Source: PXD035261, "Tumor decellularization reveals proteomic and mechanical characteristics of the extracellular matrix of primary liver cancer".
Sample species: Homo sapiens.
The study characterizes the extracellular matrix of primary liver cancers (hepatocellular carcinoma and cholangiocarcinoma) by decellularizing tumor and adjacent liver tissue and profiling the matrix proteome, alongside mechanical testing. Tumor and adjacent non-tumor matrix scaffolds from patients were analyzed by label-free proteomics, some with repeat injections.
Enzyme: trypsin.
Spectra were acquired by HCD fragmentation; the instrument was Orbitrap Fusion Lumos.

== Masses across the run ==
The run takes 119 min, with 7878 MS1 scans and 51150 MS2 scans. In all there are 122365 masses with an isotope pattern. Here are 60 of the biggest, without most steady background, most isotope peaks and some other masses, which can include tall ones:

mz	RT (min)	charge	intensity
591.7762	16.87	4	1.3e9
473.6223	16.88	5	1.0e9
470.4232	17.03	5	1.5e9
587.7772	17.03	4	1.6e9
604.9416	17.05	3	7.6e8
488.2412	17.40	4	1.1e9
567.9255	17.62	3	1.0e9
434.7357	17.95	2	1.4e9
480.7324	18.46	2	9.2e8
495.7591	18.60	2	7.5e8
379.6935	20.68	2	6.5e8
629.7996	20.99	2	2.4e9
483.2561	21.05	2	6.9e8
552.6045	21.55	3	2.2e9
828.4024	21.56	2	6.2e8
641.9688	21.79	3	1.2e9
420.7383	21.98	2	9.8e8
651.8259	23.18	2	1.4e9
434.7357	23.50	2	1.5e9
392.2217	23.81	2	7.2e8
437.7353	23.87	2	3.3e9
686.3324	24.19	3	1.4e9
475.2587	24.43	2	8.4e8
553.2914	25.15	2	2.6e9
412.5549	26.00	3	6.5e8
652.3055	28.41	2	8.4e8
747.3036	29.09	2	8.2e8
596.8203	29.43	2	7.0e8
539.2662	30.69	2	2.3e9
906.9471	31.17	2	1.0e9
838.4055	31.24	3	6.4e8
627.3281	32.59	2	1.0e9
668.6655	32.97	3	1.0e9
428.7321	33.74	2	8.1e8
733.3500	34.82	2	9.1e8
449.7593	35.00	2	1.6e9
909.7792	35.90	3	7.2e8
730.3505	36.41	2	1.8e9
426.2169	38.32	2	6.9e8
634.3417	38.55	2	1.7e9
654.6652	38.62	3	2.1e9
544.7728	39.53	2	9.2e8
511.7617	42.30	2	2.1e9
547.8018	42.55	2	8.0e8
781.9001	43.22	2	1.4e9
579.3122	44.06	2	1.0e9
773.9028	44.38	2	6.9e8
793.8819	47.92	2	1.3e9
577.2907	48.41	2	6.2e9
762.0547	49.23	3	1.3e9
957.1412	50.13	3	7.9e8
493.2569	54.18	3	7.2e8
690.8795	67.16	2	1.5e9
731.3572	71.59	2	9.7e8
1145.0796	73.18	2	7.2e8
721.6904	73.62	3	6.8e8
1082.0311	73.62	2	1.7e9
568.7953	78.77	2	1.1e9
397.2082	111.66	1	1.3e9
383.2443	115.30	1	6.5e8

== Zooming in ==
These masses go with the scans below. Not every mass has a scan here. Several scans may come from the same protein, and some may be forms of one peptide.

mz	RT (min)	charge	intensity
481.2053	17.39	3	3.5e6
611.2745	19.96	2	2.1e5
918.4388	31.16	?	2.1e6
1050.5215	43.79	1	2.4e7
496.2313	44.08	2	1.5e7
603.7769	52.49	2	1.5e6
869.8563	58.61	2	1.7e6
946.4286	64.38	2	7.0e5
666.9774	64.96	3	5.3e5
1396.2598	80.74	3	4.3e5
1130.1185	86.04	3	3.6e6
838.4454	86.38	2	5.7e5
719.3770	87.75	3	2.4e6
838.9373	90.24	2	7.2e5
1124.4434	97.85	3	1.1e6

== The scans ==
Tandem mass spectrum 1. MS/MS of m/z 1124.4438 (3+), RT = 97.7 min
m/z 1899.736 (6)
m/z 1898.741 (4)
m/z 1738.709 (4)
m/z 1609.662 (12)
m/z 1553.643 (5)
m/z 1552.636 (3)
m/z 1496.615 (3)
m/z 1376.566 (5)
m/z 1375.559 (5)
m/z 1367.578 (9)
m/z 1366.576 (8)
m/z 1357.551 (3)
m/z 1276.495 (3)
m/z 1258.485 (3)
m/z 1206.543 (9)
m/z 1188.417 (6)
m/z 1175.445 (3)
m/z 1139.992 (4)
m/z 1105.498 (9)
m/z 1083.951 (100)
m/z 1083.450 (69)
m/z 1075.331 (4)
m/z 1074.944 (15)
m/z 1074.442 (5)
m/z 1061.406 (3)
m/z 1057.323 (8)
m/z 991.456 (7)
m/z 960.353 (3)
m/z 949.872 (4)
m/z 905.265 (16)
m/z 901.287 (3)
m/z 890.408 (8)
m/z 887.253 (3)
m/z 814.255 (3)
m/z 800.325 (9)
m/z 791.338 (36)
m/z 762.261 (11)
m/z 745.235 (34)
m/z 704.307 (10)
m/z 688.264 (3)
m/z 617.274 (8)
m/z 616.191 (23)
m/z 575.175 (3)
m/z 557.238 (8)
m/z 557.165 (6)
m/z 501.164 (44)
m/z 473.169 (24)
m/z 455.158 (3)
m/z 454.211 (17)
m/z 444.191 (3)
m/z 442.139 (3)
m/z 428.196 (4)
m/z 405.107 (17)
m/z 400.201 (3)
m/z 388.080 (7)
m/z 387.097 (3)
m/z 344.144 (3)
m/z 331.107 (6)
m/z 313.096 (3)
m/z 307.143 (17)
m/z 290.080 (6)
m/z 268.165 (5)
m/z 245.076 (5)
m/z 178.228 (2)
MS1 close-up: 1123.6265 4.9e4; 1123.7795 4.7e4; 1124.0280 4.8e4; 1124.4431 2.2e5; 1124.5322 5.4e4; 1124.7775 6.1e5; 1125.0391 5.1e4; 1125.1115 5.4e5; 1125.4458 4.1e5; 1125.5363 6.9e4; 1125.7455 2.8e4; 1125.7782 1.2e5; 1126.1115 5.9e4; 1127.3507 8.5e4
Sequences that fit:
* C[+39.9949]EDIDEC[+57.0215]STIPGIC[+57.0215]EGGEC[+57.0215]TNTVSSYFC[+57.0215]K (prob. 70%)
* something unlisted (prob. 30%)
Protein: Fibrillin-1 (FBN1, P35555), if the peptide is right
Annotation: ED internal (245.076), IPG internal (268.165), EC[+57.0215] internal (290.080), y2 (307.143), y5-NH3 2+ (344.144), DEC[+57.0215]-H2O internal (387.097), b3 (388.080), DEC[+57.0215] internal (405.107), PGIC[+57.0215] internal (428.196), y3 (454.211), a4 (473.169), b4 (501.164), PGIC[+57.0215]E internal (557.238), b5 (616.191), y4 (617.274), y5 (704.307), b6 (745.235), y6 (791.338), b7-H2O (887.253), y7 (890.408), b7 (905.265), y16 2+ (949.872), y8 (991.456), y19-H2O 2+ (1074.442), y19-NH3 2+ (1074.944), b9-H2O (1075.331), y19 2+ (1083.450), y19 2+ 13C (1083.951), y9 (1105.498), y20 2+ (1139.992), b10-H2O (1188.417), y10 (1206.543), y11 (1366.576), y11 13C (1367.578), y13 (1552.636), y13 13C (1553.643), y14 (1609.662), y15 (1738.709), y16 (1898.741), y16 13C (1899.736)

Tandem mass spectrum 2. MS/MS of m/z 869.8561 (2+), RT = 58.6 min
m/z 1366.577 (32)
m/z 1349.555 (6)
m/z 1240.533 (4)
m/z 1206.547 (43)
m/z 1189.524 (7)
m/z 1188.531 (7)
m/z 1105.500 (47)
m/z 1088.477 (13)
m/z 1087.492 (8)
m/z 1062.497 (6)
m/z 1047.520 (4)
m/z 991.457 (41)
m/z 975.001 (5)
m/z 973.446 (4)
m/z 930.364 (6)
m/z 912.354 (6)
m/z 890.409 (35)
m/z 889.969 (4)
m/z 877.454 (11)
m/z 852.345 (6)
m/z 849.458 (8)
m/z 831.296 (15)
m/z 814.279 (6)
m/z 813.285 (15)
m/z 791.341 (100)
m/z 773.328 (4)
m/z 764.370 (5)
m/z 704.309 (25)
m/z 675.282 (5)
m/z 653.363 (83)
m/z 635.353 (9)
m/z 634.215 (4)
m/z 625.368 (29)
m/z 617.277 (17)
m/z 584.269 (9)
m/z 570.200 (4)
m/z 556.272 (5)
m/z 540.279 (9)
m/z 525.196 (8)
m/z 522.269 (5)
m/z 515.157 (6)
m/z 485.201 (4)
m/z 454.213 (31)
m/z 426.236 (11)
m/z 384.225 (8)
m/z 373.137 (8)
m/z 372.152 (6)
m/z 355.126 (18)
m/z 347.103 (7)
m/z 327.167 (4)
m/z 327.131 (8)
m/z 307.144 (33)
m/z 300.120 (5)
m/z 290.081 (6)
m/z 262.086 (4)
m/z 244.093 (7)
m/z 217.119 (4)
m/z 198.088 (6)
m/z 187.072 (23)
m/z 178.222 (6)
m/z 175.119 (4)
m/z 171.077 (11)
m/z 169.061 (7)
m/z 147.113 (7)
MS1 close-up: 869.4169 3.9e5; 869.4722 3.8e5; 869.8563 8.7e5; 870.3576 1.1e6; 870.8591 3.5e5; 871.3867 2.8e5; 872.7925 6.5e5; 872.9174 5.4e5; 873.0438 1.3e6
Sequences that fit:
* EGGEC[+57.0215]TNTVSSYFC[+57.0215]K (prob. 99%)
Protein: Fibrillin-1 (FBN1, P35555)
Annotation: y1 (147.113), b2-H2O (169.061), b2 (187.072), b3 (244.093), C[+57.0215]T internal (262.086), EC[+57.0215] internal (290.081), y2 (307.144), GEC[+57.0215] internal (347.103), b4-H2O (355.126), b4 (373.137), y3 (454.213), SSYF internal (485.201), b5-H2O (515.157), y4 (617.277), b6 (634.215), y11-NH3 2+ (675.282), y5 (704.309), y6-H2O (773.328), y6 (791.341), b8-H2O (831.296), y7 (890.409), b9-H2O (930.364), y8-H2O (973.446), y8 (991.457), y9-H2O (1087.492), y9-NH3 (1088.477), y9 (1105.500), y10-H2O (1188.531), y10-NH3 (1189.524), y10 (1206.547), y11-NH3 (1349.555), y11 (1366.577)

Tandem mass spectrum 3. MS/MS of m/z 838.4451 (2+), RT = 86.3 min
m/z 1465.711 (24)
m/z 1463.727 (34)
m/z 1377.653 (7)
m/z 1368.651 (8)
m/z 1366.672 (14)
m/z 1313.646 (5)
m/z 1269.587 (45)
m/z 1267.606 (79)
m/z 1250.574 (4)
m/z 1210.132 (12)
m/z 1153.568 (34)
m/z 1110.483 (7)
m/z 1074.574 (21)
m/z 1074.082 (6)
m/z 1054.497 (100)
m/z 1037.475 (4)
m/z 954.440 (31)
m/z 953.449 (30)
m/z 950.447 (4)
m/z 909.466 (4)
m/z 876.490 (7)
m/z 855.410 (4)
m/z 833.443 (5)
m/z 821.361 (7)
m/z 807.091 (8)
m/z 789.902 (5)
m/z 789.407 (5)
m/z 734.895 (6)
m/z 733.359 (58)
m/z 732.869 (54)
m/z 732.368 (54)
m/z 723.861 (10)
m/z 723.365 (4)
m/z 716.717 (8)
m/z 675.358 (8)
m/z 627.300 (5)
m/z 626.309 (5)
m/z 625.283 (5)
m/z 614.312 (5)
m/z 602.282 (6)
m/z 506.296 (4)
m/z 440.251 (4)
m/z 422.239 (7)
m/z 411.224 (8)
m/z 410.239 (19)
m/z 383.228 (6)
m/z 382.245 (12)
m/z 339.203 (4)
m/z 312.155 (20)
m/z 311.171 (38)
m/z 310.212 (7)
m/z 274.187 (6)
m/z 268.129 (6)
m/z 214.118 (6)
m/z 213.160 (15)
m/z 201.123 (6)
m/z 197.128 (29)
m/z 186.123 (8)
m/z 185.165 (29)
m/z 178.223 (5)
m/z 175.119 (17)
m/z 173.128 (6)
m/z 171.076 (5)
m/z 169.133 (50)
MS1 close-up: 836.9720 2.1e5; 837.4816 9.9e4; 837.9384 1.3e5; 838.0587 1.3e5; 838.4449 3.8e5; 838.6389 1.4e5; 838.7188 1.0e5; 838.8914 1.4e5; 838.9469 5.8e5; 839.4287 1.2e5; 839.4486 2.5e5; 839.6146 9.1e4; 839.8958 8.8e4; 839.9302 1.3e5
Sequences that fit:
* VLPVNVTDYC[+57.0215]QLVR (prob. 99%)
Protein: Fibrillin-1 (FBN1, P35555)
Annotation: PV-CO internal (169.133), VT-CO internal (173.128), y1 (175.119), a2 (185.165), VN-CO internal (186.123), PV internal (197.128), VT internal (201.123), b2 (213.160), VN internal (214.118), y2 (274.187), b3 (310.212), PVN internal (311.171), PVNV internal (410.239), b5-NH3 (506.296), PVNVTD internal (626.309), y5 (675.358), y12-H2O 2+ (723.365), y12-NH3 2+ (723.861), y12 2+ (732.368), y12 2+ 13C (732.869), y7 (953.449), y8-NH3 (1037.475), y8 (1054.497), y9 (1153.568), y10-NH3 (1250.574), y10 (1267.606), y11 (1366.672), y12 (1463.727)

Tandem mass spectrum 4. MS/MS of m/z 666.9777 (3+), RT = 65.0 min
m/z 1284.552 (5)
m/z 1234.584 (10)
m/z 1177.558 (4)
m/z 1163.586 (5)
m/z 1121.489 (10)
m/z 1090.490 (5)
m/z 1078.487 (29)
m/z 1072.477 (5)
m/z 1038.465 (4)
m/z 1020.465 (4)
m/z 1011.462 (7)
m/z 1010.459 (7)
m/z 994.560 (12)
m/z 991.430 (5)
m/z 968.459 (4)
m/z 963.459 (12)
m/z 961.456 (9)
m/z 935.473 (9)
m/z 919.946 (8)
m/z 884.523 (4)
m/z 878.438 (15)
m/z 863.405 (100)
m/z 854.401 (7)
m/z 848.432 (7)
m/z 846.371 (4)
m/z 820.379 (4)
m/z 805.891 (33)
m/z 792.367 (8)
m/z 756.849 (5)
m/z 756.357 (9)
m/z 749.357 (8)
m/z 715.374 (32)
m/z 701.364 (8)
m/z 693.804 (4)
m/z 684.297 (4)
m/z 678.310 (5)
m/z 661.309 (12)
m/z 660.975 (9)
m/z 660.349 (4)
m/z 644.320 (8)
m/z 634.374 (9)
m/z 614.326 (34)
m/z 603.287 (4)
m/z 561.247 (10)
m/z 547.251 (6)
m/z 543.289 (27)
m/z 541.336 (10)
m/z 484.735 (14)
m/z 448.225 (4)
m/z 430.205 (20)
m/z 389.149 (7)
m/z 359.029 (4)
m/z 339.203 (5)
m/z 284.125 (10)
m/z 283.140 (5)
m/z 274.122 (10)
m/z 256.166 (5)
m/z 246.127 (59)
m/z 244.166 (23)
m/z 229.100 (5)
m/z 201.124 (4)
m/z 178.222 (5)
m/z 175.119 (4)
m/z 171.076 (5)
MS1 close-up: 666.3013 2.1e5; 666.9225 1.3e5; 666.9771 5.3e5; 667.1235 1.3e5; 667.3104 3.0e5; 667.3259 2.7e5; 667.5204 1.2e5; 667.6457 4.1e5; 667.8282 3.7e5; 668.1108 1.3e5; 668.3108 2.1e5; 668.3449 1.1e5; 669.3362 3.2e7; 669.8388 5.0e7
Sequences that fit:
* C[+57.0215]IDVRPGYC[+57.0215]YTALTN[-17.0265]GR (prob. 70%)
* something unlisted (prob. 30%)
Protein: Fibrillin-1 (FBN1, P35555), if the peptide is right
Annotation: y1 (175.119), a2 (246.127), b2 (274.122), b3 (389.149), y4 (430.205), y5 (543.289), b9 2+ (561.247), y6 (614.326), b5 (644.320), parent-H2O 3+ (660.975), parent-H2O 3+ 13C (661.309), y12 2+ (678.310), b11-H2O 2+ (684.297), y7 (715.374), y13 2+ (756.357), y14 2+ (805.891), y15-H2O 2+ (854.401), y15 2+ (863.405), y8 (878.438), y16 2+ (919.946), b8 (961.456), y9-H2O (1020.465), y9 (1038.465), b9 (1121.489), b10 (1284.552)

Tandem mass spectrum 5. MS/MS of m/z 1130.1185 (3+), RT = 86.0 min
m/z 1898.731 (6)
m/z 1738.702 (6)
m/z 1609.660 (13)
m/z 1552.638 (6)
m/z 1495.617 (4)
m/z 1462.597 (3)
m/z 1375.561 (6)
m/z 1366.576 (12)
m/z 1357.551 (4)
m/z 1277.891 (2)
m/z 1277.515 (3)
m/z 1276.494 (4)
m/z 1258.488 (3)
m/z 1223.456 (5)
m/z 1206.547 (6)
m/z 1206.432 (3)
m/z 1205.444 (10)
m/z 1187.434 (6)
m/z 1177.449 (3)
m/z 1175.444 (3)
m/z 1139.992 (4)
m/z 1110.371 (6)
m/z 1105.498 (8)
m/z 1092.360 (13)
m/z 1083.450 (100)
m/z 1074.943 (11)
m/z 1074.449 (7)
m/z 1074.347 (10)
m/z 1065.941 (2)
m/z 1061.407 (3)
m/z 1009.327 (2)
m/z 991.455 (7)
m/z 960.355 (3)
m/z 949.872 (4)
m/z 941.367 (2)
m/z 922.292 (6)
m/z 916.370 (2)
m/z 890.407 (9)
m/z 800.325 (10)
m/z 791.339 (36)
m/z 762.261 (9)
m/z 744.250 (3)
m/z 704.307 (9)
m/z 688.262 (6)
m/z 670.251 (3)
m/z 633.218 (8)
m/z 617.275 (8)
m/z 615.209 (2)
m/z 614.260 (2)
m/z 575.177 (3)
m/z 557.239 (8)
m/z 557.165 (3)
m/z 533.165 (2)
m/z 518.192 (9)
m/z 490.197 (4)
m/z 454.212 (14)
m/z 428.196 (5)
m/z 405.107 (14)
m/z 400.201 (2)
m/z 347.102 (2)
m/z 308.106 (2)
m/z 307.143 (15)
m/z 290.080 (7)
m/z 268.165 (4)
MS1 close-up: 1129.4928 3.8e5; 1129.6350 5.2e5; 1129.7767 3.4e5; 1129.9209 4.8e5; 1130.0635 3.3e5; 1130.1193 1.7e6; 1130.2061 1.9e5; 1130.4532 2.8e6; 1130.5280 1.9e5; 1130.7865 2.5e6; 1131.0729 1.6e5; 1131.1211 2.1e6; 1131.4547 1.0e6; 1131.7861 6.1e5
Relative to scan 2, the neutral mass is about 1649.64 Da heavier. The peaks in common include that scan's y4, y5, y6, y7, y8, y9, y10 and y11.
Sequences that fit:
* C[+57.0215]EDIDEC[+57.0215]STIPGIC[+57.0215]EGGEC[+57.0215]TNTVSSYFC[+57.0215]K (prob. 99%)
Protein: Fibrillin-1 (FBN1, P35555)
Annotation: IPG internal (268.165), b2 (290.080), y2 (307.143), FC[+57.0215] internal (308.106), C[+57.0215]EG internal (347.102), b3 (405.107), PGIC[+57.0215] internal (428.196), y3 (454.212), a4 (490.197), b4 (518.192), PGIC[+57.0215]E internal (557.239), PGIC[+57.0215]EG internal (614.260), b5-H2O (615.209), y4 (617.275), b5 (633.218), y5 (704.307), b6-H2O (744.250), b6 (762.261), y6 (791.339), y7 (890.407), b7 (922.292), y16-NH3 2+ (941.367), y16 2+ (949.872), y8 (991.455), b8 (1009.327), y19-H2O 2+ (1074.449), y19-NH3 2+ (1074.943), y19 2+ (1083.450), b9-H2O (1092.360), y9 (1105.498), b9 (1110.371), y20 2+ (1139.992), b10-H2O (1205.444), y10 (1206.547), b10 (1223.456), y11 (1366.576), y12 (1495.617), y13 (1552.638), y14 (1609.660), y15 (1738.702), y16 (1898.731)

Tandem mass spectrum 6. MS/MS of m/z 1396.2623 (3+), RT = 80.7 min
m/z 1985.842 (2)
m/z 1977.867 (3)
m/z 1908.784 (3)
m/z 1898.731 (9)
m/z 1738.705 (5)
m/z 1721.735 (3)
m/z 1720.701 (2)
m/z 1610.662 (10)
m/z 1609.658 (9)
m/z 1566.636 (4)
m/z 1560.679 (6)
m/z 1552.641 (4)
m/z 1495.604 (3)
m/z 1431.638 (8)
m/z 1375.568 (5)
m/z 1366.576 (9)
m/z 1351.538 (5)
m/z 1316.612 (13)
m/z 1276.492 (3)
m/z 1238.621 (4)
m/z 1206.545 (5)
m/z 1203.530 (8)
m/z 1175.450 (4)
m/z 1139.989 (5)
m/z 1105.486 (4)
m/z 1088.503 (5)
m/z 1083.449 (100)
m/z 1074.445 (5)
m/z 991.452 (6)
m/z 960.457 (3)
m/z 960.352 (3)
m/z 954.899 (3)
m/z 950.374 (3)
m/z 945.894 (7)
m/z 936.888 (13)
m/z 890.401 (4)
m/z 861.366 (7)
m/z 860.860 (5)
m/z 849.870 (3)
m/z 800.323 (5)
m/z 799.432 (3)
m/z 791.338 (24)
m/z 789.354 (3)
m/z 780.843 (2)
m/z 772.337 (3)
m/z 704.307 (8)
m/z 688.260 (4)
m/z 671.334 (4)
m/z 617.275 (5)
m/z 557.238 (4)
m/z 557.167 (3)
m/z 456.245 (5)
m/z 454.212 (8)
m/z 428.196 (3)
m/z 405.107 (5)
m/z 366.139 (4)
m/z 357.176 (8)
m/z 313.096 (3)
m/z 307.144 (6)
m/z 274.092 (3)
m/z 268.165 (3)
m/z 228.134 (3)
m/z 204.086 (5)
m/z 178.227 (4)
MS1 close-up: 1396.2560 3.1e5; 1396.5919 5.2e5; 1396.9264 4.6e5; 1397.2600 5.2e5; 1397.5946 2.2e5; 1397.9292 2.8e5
Compared with scan 5, this peptide measures about 798.43 Da heavier. Recurring here: scan 5's y11, y12, y13, y14, y15, y16, y19 2+ and y20 2+. Moved by the same mass: that scan's b2 to 1088.503 (b9 here), b3 to 1203.530 (b10 here), b4 to 1316.612 (b11 here), b5 to 1431.638 (b12 here), b6 to 1560.679 (b13 here).
Sequences that fit:
* LNEVSQKC[+57.0215]EDIDEC[+57.0215]STIPGIC[+57.0215]EGGEC[+57.0215]TNTVSSYFC[+57.0215]K (prob. 99%)
Protein: Fibrillin-1 (FBN1, P35555)
Annotation: b2 (228.134), IPG internal (268.165), y2 (307.144), b3 (357.176), C[+57.0215]ED internal (405.107), PGIC[+57.0215] internal (428.196), y3 (454.212), b4 (456.245), PGIC[+57.0215]E internal (557.238), y4 (617.275), b6 (671.334), y5 (704.307), b13-NH3 2+ (772.337), b13 2+ (780.843), y6 (791.338), b7 (799.432), b14 2+ (860.860), b14 2+ 13C (861.366), y7 (890.401), b16-H2O 2+ (945.894), b16 2+ (954.899), y8 (991.452), y19-H2O 2+ (1074.445), y19 2+ (1083.449), b9 (1088.503), y9 (1105.486), y20 2+ (1139.989), b10 (1203.530), y10 (1206.545), b11 (1316.612), y11 (1366.576), b12 (1431.638), y12 (1495.604), y13 (1552.641), b13 (1560.679), y14 (1609.658), y14 13C (1610.662), b14 (1720.701), y15 (1738.705), y16 (1898.731), b16 (1908.784)

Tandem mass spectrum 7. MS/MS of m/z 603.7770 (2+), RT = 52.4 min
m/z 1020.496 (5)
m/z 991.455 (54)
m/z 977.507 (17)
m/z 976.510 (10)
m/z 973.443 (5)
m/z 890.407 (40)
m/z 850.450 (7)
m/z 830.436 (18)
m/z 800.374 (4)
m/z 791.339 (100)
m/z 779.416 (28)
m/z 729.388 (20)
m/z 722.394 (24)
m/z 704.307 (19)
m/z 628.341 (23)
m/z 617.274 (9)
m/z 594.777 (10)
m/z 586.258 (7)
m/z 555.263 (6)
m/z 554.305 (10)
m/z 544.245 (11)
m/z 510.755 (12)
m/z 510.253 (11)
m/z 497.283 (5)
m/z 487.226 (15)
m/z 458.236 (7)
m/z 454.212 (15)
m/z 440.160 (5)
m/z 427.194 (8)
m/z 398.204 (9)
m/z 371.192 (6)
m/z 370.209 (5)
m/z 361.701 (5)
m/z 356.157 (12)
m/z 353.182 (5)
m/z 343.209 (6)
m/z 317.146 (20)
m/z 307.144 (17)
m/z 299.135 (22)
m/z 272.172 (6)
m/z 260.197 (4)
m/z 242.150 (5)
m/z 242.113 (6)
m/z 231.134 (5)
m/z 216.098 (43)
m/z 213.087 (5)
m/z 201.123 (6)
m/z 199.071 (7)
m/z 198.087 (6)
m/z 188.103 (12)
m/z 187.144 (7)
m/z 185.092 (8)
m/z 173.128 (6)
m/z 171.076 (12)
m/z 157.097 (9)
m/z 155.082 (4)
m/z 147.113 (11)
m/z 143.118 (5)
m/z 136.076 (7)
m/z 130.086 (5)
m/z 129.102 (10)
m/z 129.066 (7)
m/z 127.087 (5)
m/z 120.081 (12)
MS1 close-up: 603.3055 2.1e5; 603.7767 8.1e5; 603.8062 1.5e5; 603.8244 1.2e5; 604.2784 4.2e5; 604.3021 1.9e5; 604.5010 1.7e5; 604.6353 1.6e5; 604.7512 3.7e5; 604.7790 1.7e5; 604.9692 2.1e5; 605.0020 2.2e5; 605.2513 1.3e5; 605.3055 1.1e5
Against scan 2, this peptide measures about 532.16 Da lighter. Recurring here: that scan's y1, y2, y3, y4, y5, y6, y7 and y8.
Sequences that fit:
* TNTVSSYFC[+57.0215]K (prob. 99%)
Protein: Fibrillin-1 (FBN1, P35555)
Annotation: F immonium (120.081), y1-H2O (129.102), y1-NH3 (130.086), Y immonium (136.076), y1 (147.113), TV-CO internal (173.128), a2 (188.103), b2-H2O (198.087), b2-NH3 (199.071), TV internal (201.123), b2 (216.098), b3-H2O (299.135), y2 (307.144), b3 (317.146), b4-H2O (398.204), y3 (454.212), y8-H2O 2+ (487.226), y9-H2O 2+ (544.245), parent-H2O 2+ (594.777), y4 (617.274), y5 (704.307), y6 (791.339), y7 (890.407), y8-H2O (973.443), y8 (991.455)

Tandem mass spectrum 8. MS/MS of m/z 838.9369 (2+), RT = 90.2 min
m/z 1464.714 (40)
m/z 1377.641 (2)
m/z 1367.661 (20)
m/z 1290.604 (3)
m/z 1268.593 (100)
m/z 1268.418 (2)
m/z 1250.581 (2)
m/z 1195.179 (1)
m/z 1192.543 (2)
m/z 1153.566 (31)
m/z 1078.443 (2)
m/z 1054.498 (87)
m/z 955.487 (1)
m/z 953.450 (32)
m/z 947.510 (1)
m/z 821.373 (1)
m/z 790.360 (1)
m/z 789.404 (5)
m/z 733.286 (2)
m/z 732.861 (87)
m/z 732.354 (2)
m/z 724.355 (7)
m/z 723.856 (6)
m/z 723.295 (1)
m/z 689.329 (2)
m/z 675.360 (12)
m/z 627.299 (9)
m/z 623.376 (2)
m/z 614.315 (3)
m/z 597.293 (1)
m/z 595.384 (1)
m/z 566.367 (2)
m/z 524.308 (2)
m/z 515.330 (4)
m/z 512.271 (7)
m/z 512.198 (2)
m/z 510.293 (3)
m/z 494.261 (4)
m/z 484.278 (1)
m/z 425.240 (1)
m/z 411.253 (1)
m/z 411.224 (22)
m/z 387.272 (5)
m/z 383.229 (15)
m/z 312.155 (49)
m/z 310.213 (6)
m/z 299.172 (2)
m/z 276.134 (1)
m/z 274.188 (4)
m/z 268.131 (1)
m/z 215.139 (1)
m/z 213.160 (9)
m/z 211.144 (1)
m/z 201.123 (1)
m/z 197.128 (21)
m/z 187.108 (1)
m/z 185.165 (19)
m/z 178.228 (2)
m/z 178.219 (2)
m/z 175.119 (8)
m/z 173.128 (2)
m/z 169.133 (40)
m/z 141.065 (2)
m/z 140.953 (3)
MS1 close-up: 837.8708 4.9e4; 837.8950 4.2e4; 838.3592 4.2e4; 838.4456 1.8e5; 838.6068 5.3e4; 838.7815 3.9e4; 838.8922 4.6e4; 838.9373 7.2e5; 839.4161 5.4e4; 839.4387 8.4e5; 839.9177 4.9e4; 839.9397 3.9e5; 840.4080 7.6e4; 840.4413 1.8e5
Against scan 3, the neutral mass is about 0.98 Da heavier. The peaks in common include scan 3's b2, b3, y1, y2, y5, y7, y8 and y9. Shifted by that mass, divided by the ion's charge: that scan's y10 to 1268.593, y11 to 1367.661, y12 to 1464.714, y12 2+ to 732.861.
Sequences that fit:
* VLPVN[+0.9840]VTDYC[+57.0215]QLVR (prob. 99%)
Protein: Fibrillin-1 (FBN1, P35555)
Annotation: PV-CO internal (169.133), VT-CO internal (173.128), y1 (175.119), a2 (185.165), PV internal (197.128), VT internal (201.123), LP internal (211.144), b2 (213.160), y2 (274.188), b3 (310.213), PVN[+0.9840] internal (312.155), y3 (387.272), PVN[+0.9840]V internal (411.224), LPVN[+0.9840] internal (425.240), PVN[+0.9840]VT internal (512.271), y4 (515.330), b5 (524.308), a6 (595.384), b6 (623.376), PVN[+0.9840]VTD internal (627.299), y5 (675.360), y12-H2O 2+ (723.856), y12-NH3 2+ (724.355), y12 2+ (732.861), y13 2+ (789.404), y7 (953.450), y8 (1054.498), y9 (1153.566), y10-H2O (1250.581), y10 (1268.593), b11 (1290.604), y11 (1367.661), y12 (1464.714)

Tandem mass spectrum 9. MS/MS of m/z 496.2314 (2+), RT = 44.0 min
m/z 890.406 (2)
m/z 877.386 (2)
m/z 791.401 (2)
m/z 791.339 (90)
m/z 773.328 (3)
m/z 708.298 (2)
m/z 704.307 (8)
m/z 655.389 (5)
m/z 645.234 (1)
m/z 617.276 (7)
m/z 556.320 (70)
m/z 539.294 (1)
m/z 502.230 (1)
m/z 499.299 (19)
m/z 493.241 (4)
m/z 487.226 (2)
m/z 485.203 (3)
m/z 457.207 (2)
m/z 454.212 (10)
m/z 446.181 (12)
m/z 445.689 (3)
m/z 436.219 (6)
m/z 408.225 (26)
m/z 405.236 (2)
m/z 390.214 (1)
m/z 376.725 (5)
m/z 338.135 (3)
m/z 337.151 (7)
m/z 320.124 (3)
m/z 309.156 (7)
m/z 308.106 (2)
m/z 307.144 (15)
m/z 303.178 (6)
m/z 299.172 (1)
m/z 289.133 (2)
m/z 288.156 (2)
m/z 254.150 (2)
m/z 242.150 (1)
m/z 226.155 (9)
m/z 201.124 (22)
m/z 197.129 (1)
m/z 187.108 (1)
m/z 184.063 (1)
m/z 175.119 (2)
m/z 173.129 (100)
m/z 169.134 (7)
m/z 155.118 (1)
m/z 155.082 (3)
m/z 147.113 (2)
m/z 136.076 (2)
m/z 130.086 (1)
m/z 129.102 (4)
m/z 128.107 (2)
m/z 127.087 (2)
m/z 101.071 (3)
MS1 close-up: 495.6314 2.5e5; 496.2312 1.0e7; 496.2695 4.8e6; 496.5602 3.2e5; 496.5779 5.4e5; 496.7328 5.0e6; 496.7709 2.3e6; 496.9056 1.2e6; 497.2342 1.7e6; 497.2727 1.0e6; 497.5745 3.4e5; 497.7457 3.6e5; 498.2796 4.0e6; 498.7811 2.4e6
Relative to scan 7, the neutral mass is about 215.09 Da lighter. Recurring here: scan 7's y1, y2, y3, y4, y5, y6 and y7.
Sequences that fit:
* TVSSYFC[+57.0215]K (prob. 99%)
Protein: Fibrillin-1 (FBN1, P35555)
Annotation: y1-H2O (129.102), y1-NH3 (130.086), Y immonium (136.076), y1 (147.113), a2 (173.129), VS internal (187.108), b2 (201.124), b3 (288.156), y2-H2O (289.133), y2 (307.144), FC[+57.0215] internal (308.106), SSY-H2O internal (320.124), SSY internal (338.135), y3 (454.212), SSYF internal (485.203), parent-H2O 2+ (487.226), y4 (617.276), y5 (704.307), y6-H2O (773.328), y6 (791.339), y7 (890.406)

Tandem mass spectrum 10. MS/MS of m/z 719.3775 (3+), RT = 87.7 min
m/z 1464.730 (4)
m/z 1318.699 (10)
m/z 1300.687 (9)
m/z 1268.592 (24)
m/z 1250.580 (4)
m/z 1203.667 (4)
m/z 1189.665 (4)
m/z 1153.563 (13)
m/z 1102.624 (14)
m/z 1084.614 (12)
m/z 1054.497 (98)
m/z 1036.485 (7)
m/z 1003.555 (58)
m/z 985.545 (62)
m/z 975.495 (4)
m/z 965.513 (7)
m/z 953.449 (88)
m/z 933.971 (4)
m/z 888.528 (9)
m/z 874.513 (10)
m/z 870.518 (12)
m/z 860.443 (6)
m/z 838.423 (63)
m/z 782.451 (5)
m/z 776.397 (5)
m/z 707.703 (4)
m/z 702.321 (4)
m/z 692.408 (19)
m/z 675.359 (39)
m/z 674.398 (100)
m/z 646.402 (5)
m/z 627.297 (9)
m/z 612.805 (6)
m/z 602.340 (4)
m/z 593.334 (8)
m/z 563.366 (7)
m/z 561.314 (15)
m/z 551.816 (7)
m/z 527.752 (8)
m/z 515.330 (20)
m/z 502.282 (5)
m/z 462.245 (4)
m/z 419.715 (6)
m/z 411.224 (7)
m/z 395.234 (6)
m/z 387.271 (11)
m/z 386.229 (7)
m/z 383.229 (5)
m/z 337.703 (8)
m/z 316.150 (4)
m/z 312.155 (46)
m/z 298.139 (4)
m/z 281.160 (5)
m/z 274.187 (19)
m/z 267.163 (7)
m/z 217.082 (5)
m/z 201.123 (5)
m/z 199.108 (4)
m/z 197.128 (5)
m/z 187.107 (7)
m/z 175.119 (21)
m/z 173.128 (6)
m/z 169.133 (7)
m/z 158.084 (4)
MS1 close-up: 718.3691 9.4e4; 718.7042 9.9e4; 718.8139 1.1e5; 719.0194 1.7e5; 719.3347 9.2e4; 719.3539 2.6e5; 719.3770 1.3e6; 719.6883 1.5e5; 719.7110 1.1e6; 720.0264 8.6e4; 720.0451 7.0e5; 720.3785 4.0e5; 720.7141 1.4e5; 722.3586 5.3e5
Relative to scan 8, the neutral mass is about 479.25 Da heavier. The peaks in common include scan 8's y2, y3, y4, y5, y7, y8, y9 and y10. Shifted by that mass: that scan's b2 to 692.408 (b6 here), b5 to 1003.555 (b9 here), b6 to 1102.624 (b10 here).
Sequences that fit:
* EPPRVLPVN[+0.9840]VTDYC[+57.0215]QLVR (prob. 99%)
Protein: Fibrillin-1 (FBN1, P35555)
Annotation: PV-CO internal (169.133), VT-CO internal (173.128), y1 (175.119), PV internal (197.128), a2 (199.108), VT internal (201.123), TD internal (217.082), y2 (274.187), b5-H2O 2+ (281.160), N[+0.9840]VT-H2O internal (298.139), PVN[+0.9840] internal (312.155), N[+0.9840]VT internal (316.150), b6-H2O 2+ (337.703), b7-H2O 2+ (386.229), y3 (387.271), b7 2+ (395.234), PVN[+0.9840]V internal (411.224), y6 2+ (419.715), b4-H2O (462.245), b9 2+ (502.282), y4 (515.330), y8 2+ (527.752), b10 2+ (551.816), b5-H2O (561.314), PPRVL internal (563.366), b11-H2O 2+ (593.334), b11 2+ (602.340), PVN[+0.9840]VTD internal (627.297), b6-H2O (674.398), y5 (675.359), b6 (692.408), y6 (838.423), b8-H2O (870.518), b8 (888.528), y7 (953.449), y16 2+ (965.513), b9-H2O (985.545), b9 (1003.555), y8-H2O (1036.485), y8 (1054.497), b10-H2O (1084.614), b10 (1102.624), y9 (1153.563), b11 (1203.667), y10-H2O (1250.580), y10 (1268.592), b12-H2O (1300.687), b12 (1318.699)

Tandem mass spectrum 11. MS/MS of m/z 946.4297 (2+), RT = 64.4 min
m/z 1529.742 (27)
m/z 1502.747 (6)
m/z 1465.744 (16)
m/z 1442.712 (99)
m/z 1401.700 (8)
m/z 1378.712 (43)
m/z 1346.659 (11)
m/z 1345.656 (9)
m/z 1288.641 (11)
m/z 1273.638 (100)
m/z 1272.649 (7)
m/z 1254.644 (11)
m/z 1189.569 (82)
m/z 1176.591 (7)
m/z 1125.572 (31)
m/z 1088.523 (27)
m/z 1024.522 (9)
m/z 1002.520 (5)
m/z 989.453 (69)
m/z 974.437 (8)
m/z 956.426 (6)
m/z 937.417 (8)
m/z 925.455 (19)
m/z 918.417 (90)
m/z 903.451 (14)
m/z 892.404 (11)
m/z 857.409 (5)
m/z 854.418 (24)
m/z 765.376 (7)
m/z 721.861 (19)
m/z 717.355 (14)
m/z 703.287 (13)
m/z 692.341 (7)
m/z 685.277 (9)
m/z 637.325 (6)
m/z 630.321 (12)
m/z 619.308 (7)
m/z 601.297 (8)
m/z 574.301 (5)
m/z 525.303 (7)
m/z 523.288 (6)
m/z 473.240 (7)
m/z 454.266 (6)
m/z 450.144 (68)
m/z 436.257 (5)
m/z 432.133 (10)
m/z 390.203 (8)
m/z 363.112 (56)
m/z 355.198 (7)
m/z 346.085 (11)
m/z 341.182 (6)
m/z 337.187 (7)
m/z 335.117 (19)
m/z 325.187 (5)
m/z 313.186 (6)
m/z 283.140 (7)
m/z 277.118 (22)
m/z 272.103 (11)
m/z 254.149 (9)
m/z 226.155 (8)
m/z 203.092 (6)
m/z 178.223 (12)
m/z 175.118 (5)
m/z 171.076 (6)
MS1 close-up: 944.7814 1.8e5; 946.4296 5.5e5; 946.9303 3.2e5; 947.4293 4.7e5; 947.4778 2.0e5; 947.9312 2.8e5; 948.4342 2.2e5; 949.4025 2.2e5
Sequences that fit:
* C[+57.0215]W[+15.9949]SPGVTVAPEM[+15.9949]C[+57.0215]PIR (prob. 60%)
* C[+57.0215]W[+15.9949]SPGVTVAPEMC[+57.0215]P[+15.9949]IR (prob. 15%)
* C[+57.0215]W[+15.9949]SPGVTVAP[+15.9949]EMC[+57.0215]PIR (prob. 10%)
Protein: Fibrillin-1 (FBN1, P35555)
Annotation under the best match: y1 (175.118), PGV internal (254.149), a2 (335.117), SPGV internal (341.182), PGVT internal (355.198), b2 (363.112), b3-H2O (432.133), b3 (450.144), PGVTV internal (454.266), PGVTVA internal (525.303), b6-H2O (685.277), b6 (703.287), y13 2+ (721.861), y14 2+ (765.376), y7-CH4SO (854.418), y15-H2O 2+ (857.409), y7 (918.417), y8-CH4SO (925.455), parent-H2O 2+ (937.417), b9-H2O (956.426), b9 (974.437), y8 (989.453), y9-CH4SO (1024.522), y9 (1088.523), y10-CH4SO (1125.572), y10 (1189.569), y11 (1288.641), y12 (1345.656), y12 13C (1346.659), y13-CH4SO (1378.712), y13 (1442.712), y14-CH4SO (1465.744), y14 (1529.742)

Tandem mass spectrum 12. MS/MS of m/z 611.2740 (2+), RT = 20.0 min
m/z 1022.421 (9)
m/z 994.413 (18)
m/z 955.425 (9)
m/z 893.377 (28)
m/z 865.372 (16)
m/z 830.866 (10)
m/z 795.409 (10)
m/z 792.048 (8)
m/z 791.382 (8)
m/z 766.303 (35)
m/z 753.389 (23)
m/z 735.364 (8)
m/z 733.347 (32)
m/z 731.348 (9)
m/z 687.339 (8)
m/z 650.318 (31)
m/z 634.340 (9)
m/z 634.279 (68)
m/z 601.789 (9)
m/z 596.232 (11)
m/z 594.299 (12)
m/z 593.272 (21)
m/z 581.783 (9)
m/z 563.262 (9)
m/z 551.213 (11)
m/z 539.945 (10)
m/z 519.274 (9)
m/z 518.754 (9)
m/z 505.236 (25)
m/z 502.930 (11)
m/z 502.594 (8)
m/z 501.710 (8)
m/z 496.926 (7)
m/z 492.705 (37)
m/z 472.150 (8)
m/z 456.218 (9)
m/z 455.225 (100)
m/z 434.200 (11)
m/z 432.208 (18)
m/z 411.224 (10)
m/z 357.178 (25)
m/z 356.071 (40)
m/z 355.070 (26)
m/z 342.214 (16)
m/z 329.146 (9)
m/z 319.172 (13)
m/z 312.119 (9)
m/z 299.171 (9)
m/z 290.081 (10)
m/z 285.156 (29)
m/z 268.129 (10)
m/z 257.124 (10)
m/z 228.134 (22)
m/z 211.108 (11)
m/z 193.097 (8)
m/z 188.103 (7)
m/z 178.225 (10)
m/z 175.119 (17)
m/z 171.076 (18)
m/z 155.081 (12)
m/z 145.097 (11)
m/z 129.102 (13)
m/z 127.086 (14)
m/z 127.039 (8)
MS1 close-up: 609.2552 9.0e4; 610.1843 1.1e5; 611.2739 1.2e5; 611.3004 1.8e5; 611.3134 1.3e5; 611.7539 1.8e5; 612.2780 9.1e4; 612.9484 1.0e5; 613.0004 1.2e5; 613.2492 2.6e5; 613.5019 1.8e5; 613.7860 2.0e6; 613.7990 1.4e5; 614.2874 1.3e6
Sequences that fit:
* LNEVSQKC[+57.0215]ED (prob. 80%)
* something unlisted (prob. 20%)
Protein: Fibrillin-1 (FBN1, P35555), if the peptide is right
Annotation: b2-NH3 (211.108), b2 (228.134), b3 (357.178), y4 (551.213), y6 (766.303), y7 (865.372), y8 (994.413)

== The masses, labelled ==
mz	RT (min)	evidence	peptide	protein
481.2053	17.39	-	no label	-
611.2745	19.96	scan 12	LNEVSQKC[+57.0215]ED (uncertain)	FBN1, if the peptide is right
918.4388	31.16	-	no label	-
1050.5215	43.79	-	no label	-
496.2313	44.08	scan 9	TVSSYFC[+57.0215]K	FBN1
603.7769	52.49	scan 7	TNTVSSYFC[+57.0215]K	FBN1
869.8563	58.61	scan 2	EGGEC[+57.0215]TNTVSSYFC[+57.0215]K	FBN1
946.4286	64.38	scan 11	C[+57.0215]W[+15.9949]SPGVTVAPEM[+15.9949]C[+57.0215]PIR (site uncertain)	FBN1
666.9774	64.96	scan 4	C[+57.0215]IDVRPGYC[+57.0215]YTALTN[-17.0265]GR (uncertain)	FBN1, if the peptide is right
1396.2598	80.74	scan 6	LNEVSQKC[+57.0215]EDIDEC[+57.0215]STIPGIC[+57.0215]EGGEC[+57.0215]TNTVSSYFC[+57.0215]K	FBN1
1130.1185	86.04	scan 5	C[+57.0215]EDIDEC[+57.0215]STIPGIC[+57.0215]EGGEC[+57.0215]TNTVSSYFC[+57.0215]K	FBN1
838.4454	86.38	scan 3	VLPVNVTDYC[+57.0215]QLVR	FBN1
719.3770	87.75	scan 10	EPPRVLPVN[+0.9840]VTDYC[+57.0215]QLVR	FBN1
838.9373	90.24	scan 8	VLPVN[+0.9840]VTDYC[+57.0215]QLVR	FBN1
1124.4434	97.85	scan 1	C[+39.9949]EDIDEC[+57.0215]STIPGIC[+57.0215]EGGEC[+57.0215]TNTVSSYFC[+57.0215]K (uncertain)	FBN1, if the peptide is right

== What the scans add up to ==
- Scans 2, 3, 5, 6, 7, 8, 9, 10 and 11: 8 peptides of Fibrillin-1 (FBN1, P35555). These scans cover residues 279-314, 365-380 and 440-457 of its 2871 residues. Scans 1, 4 and 12 may belong here too.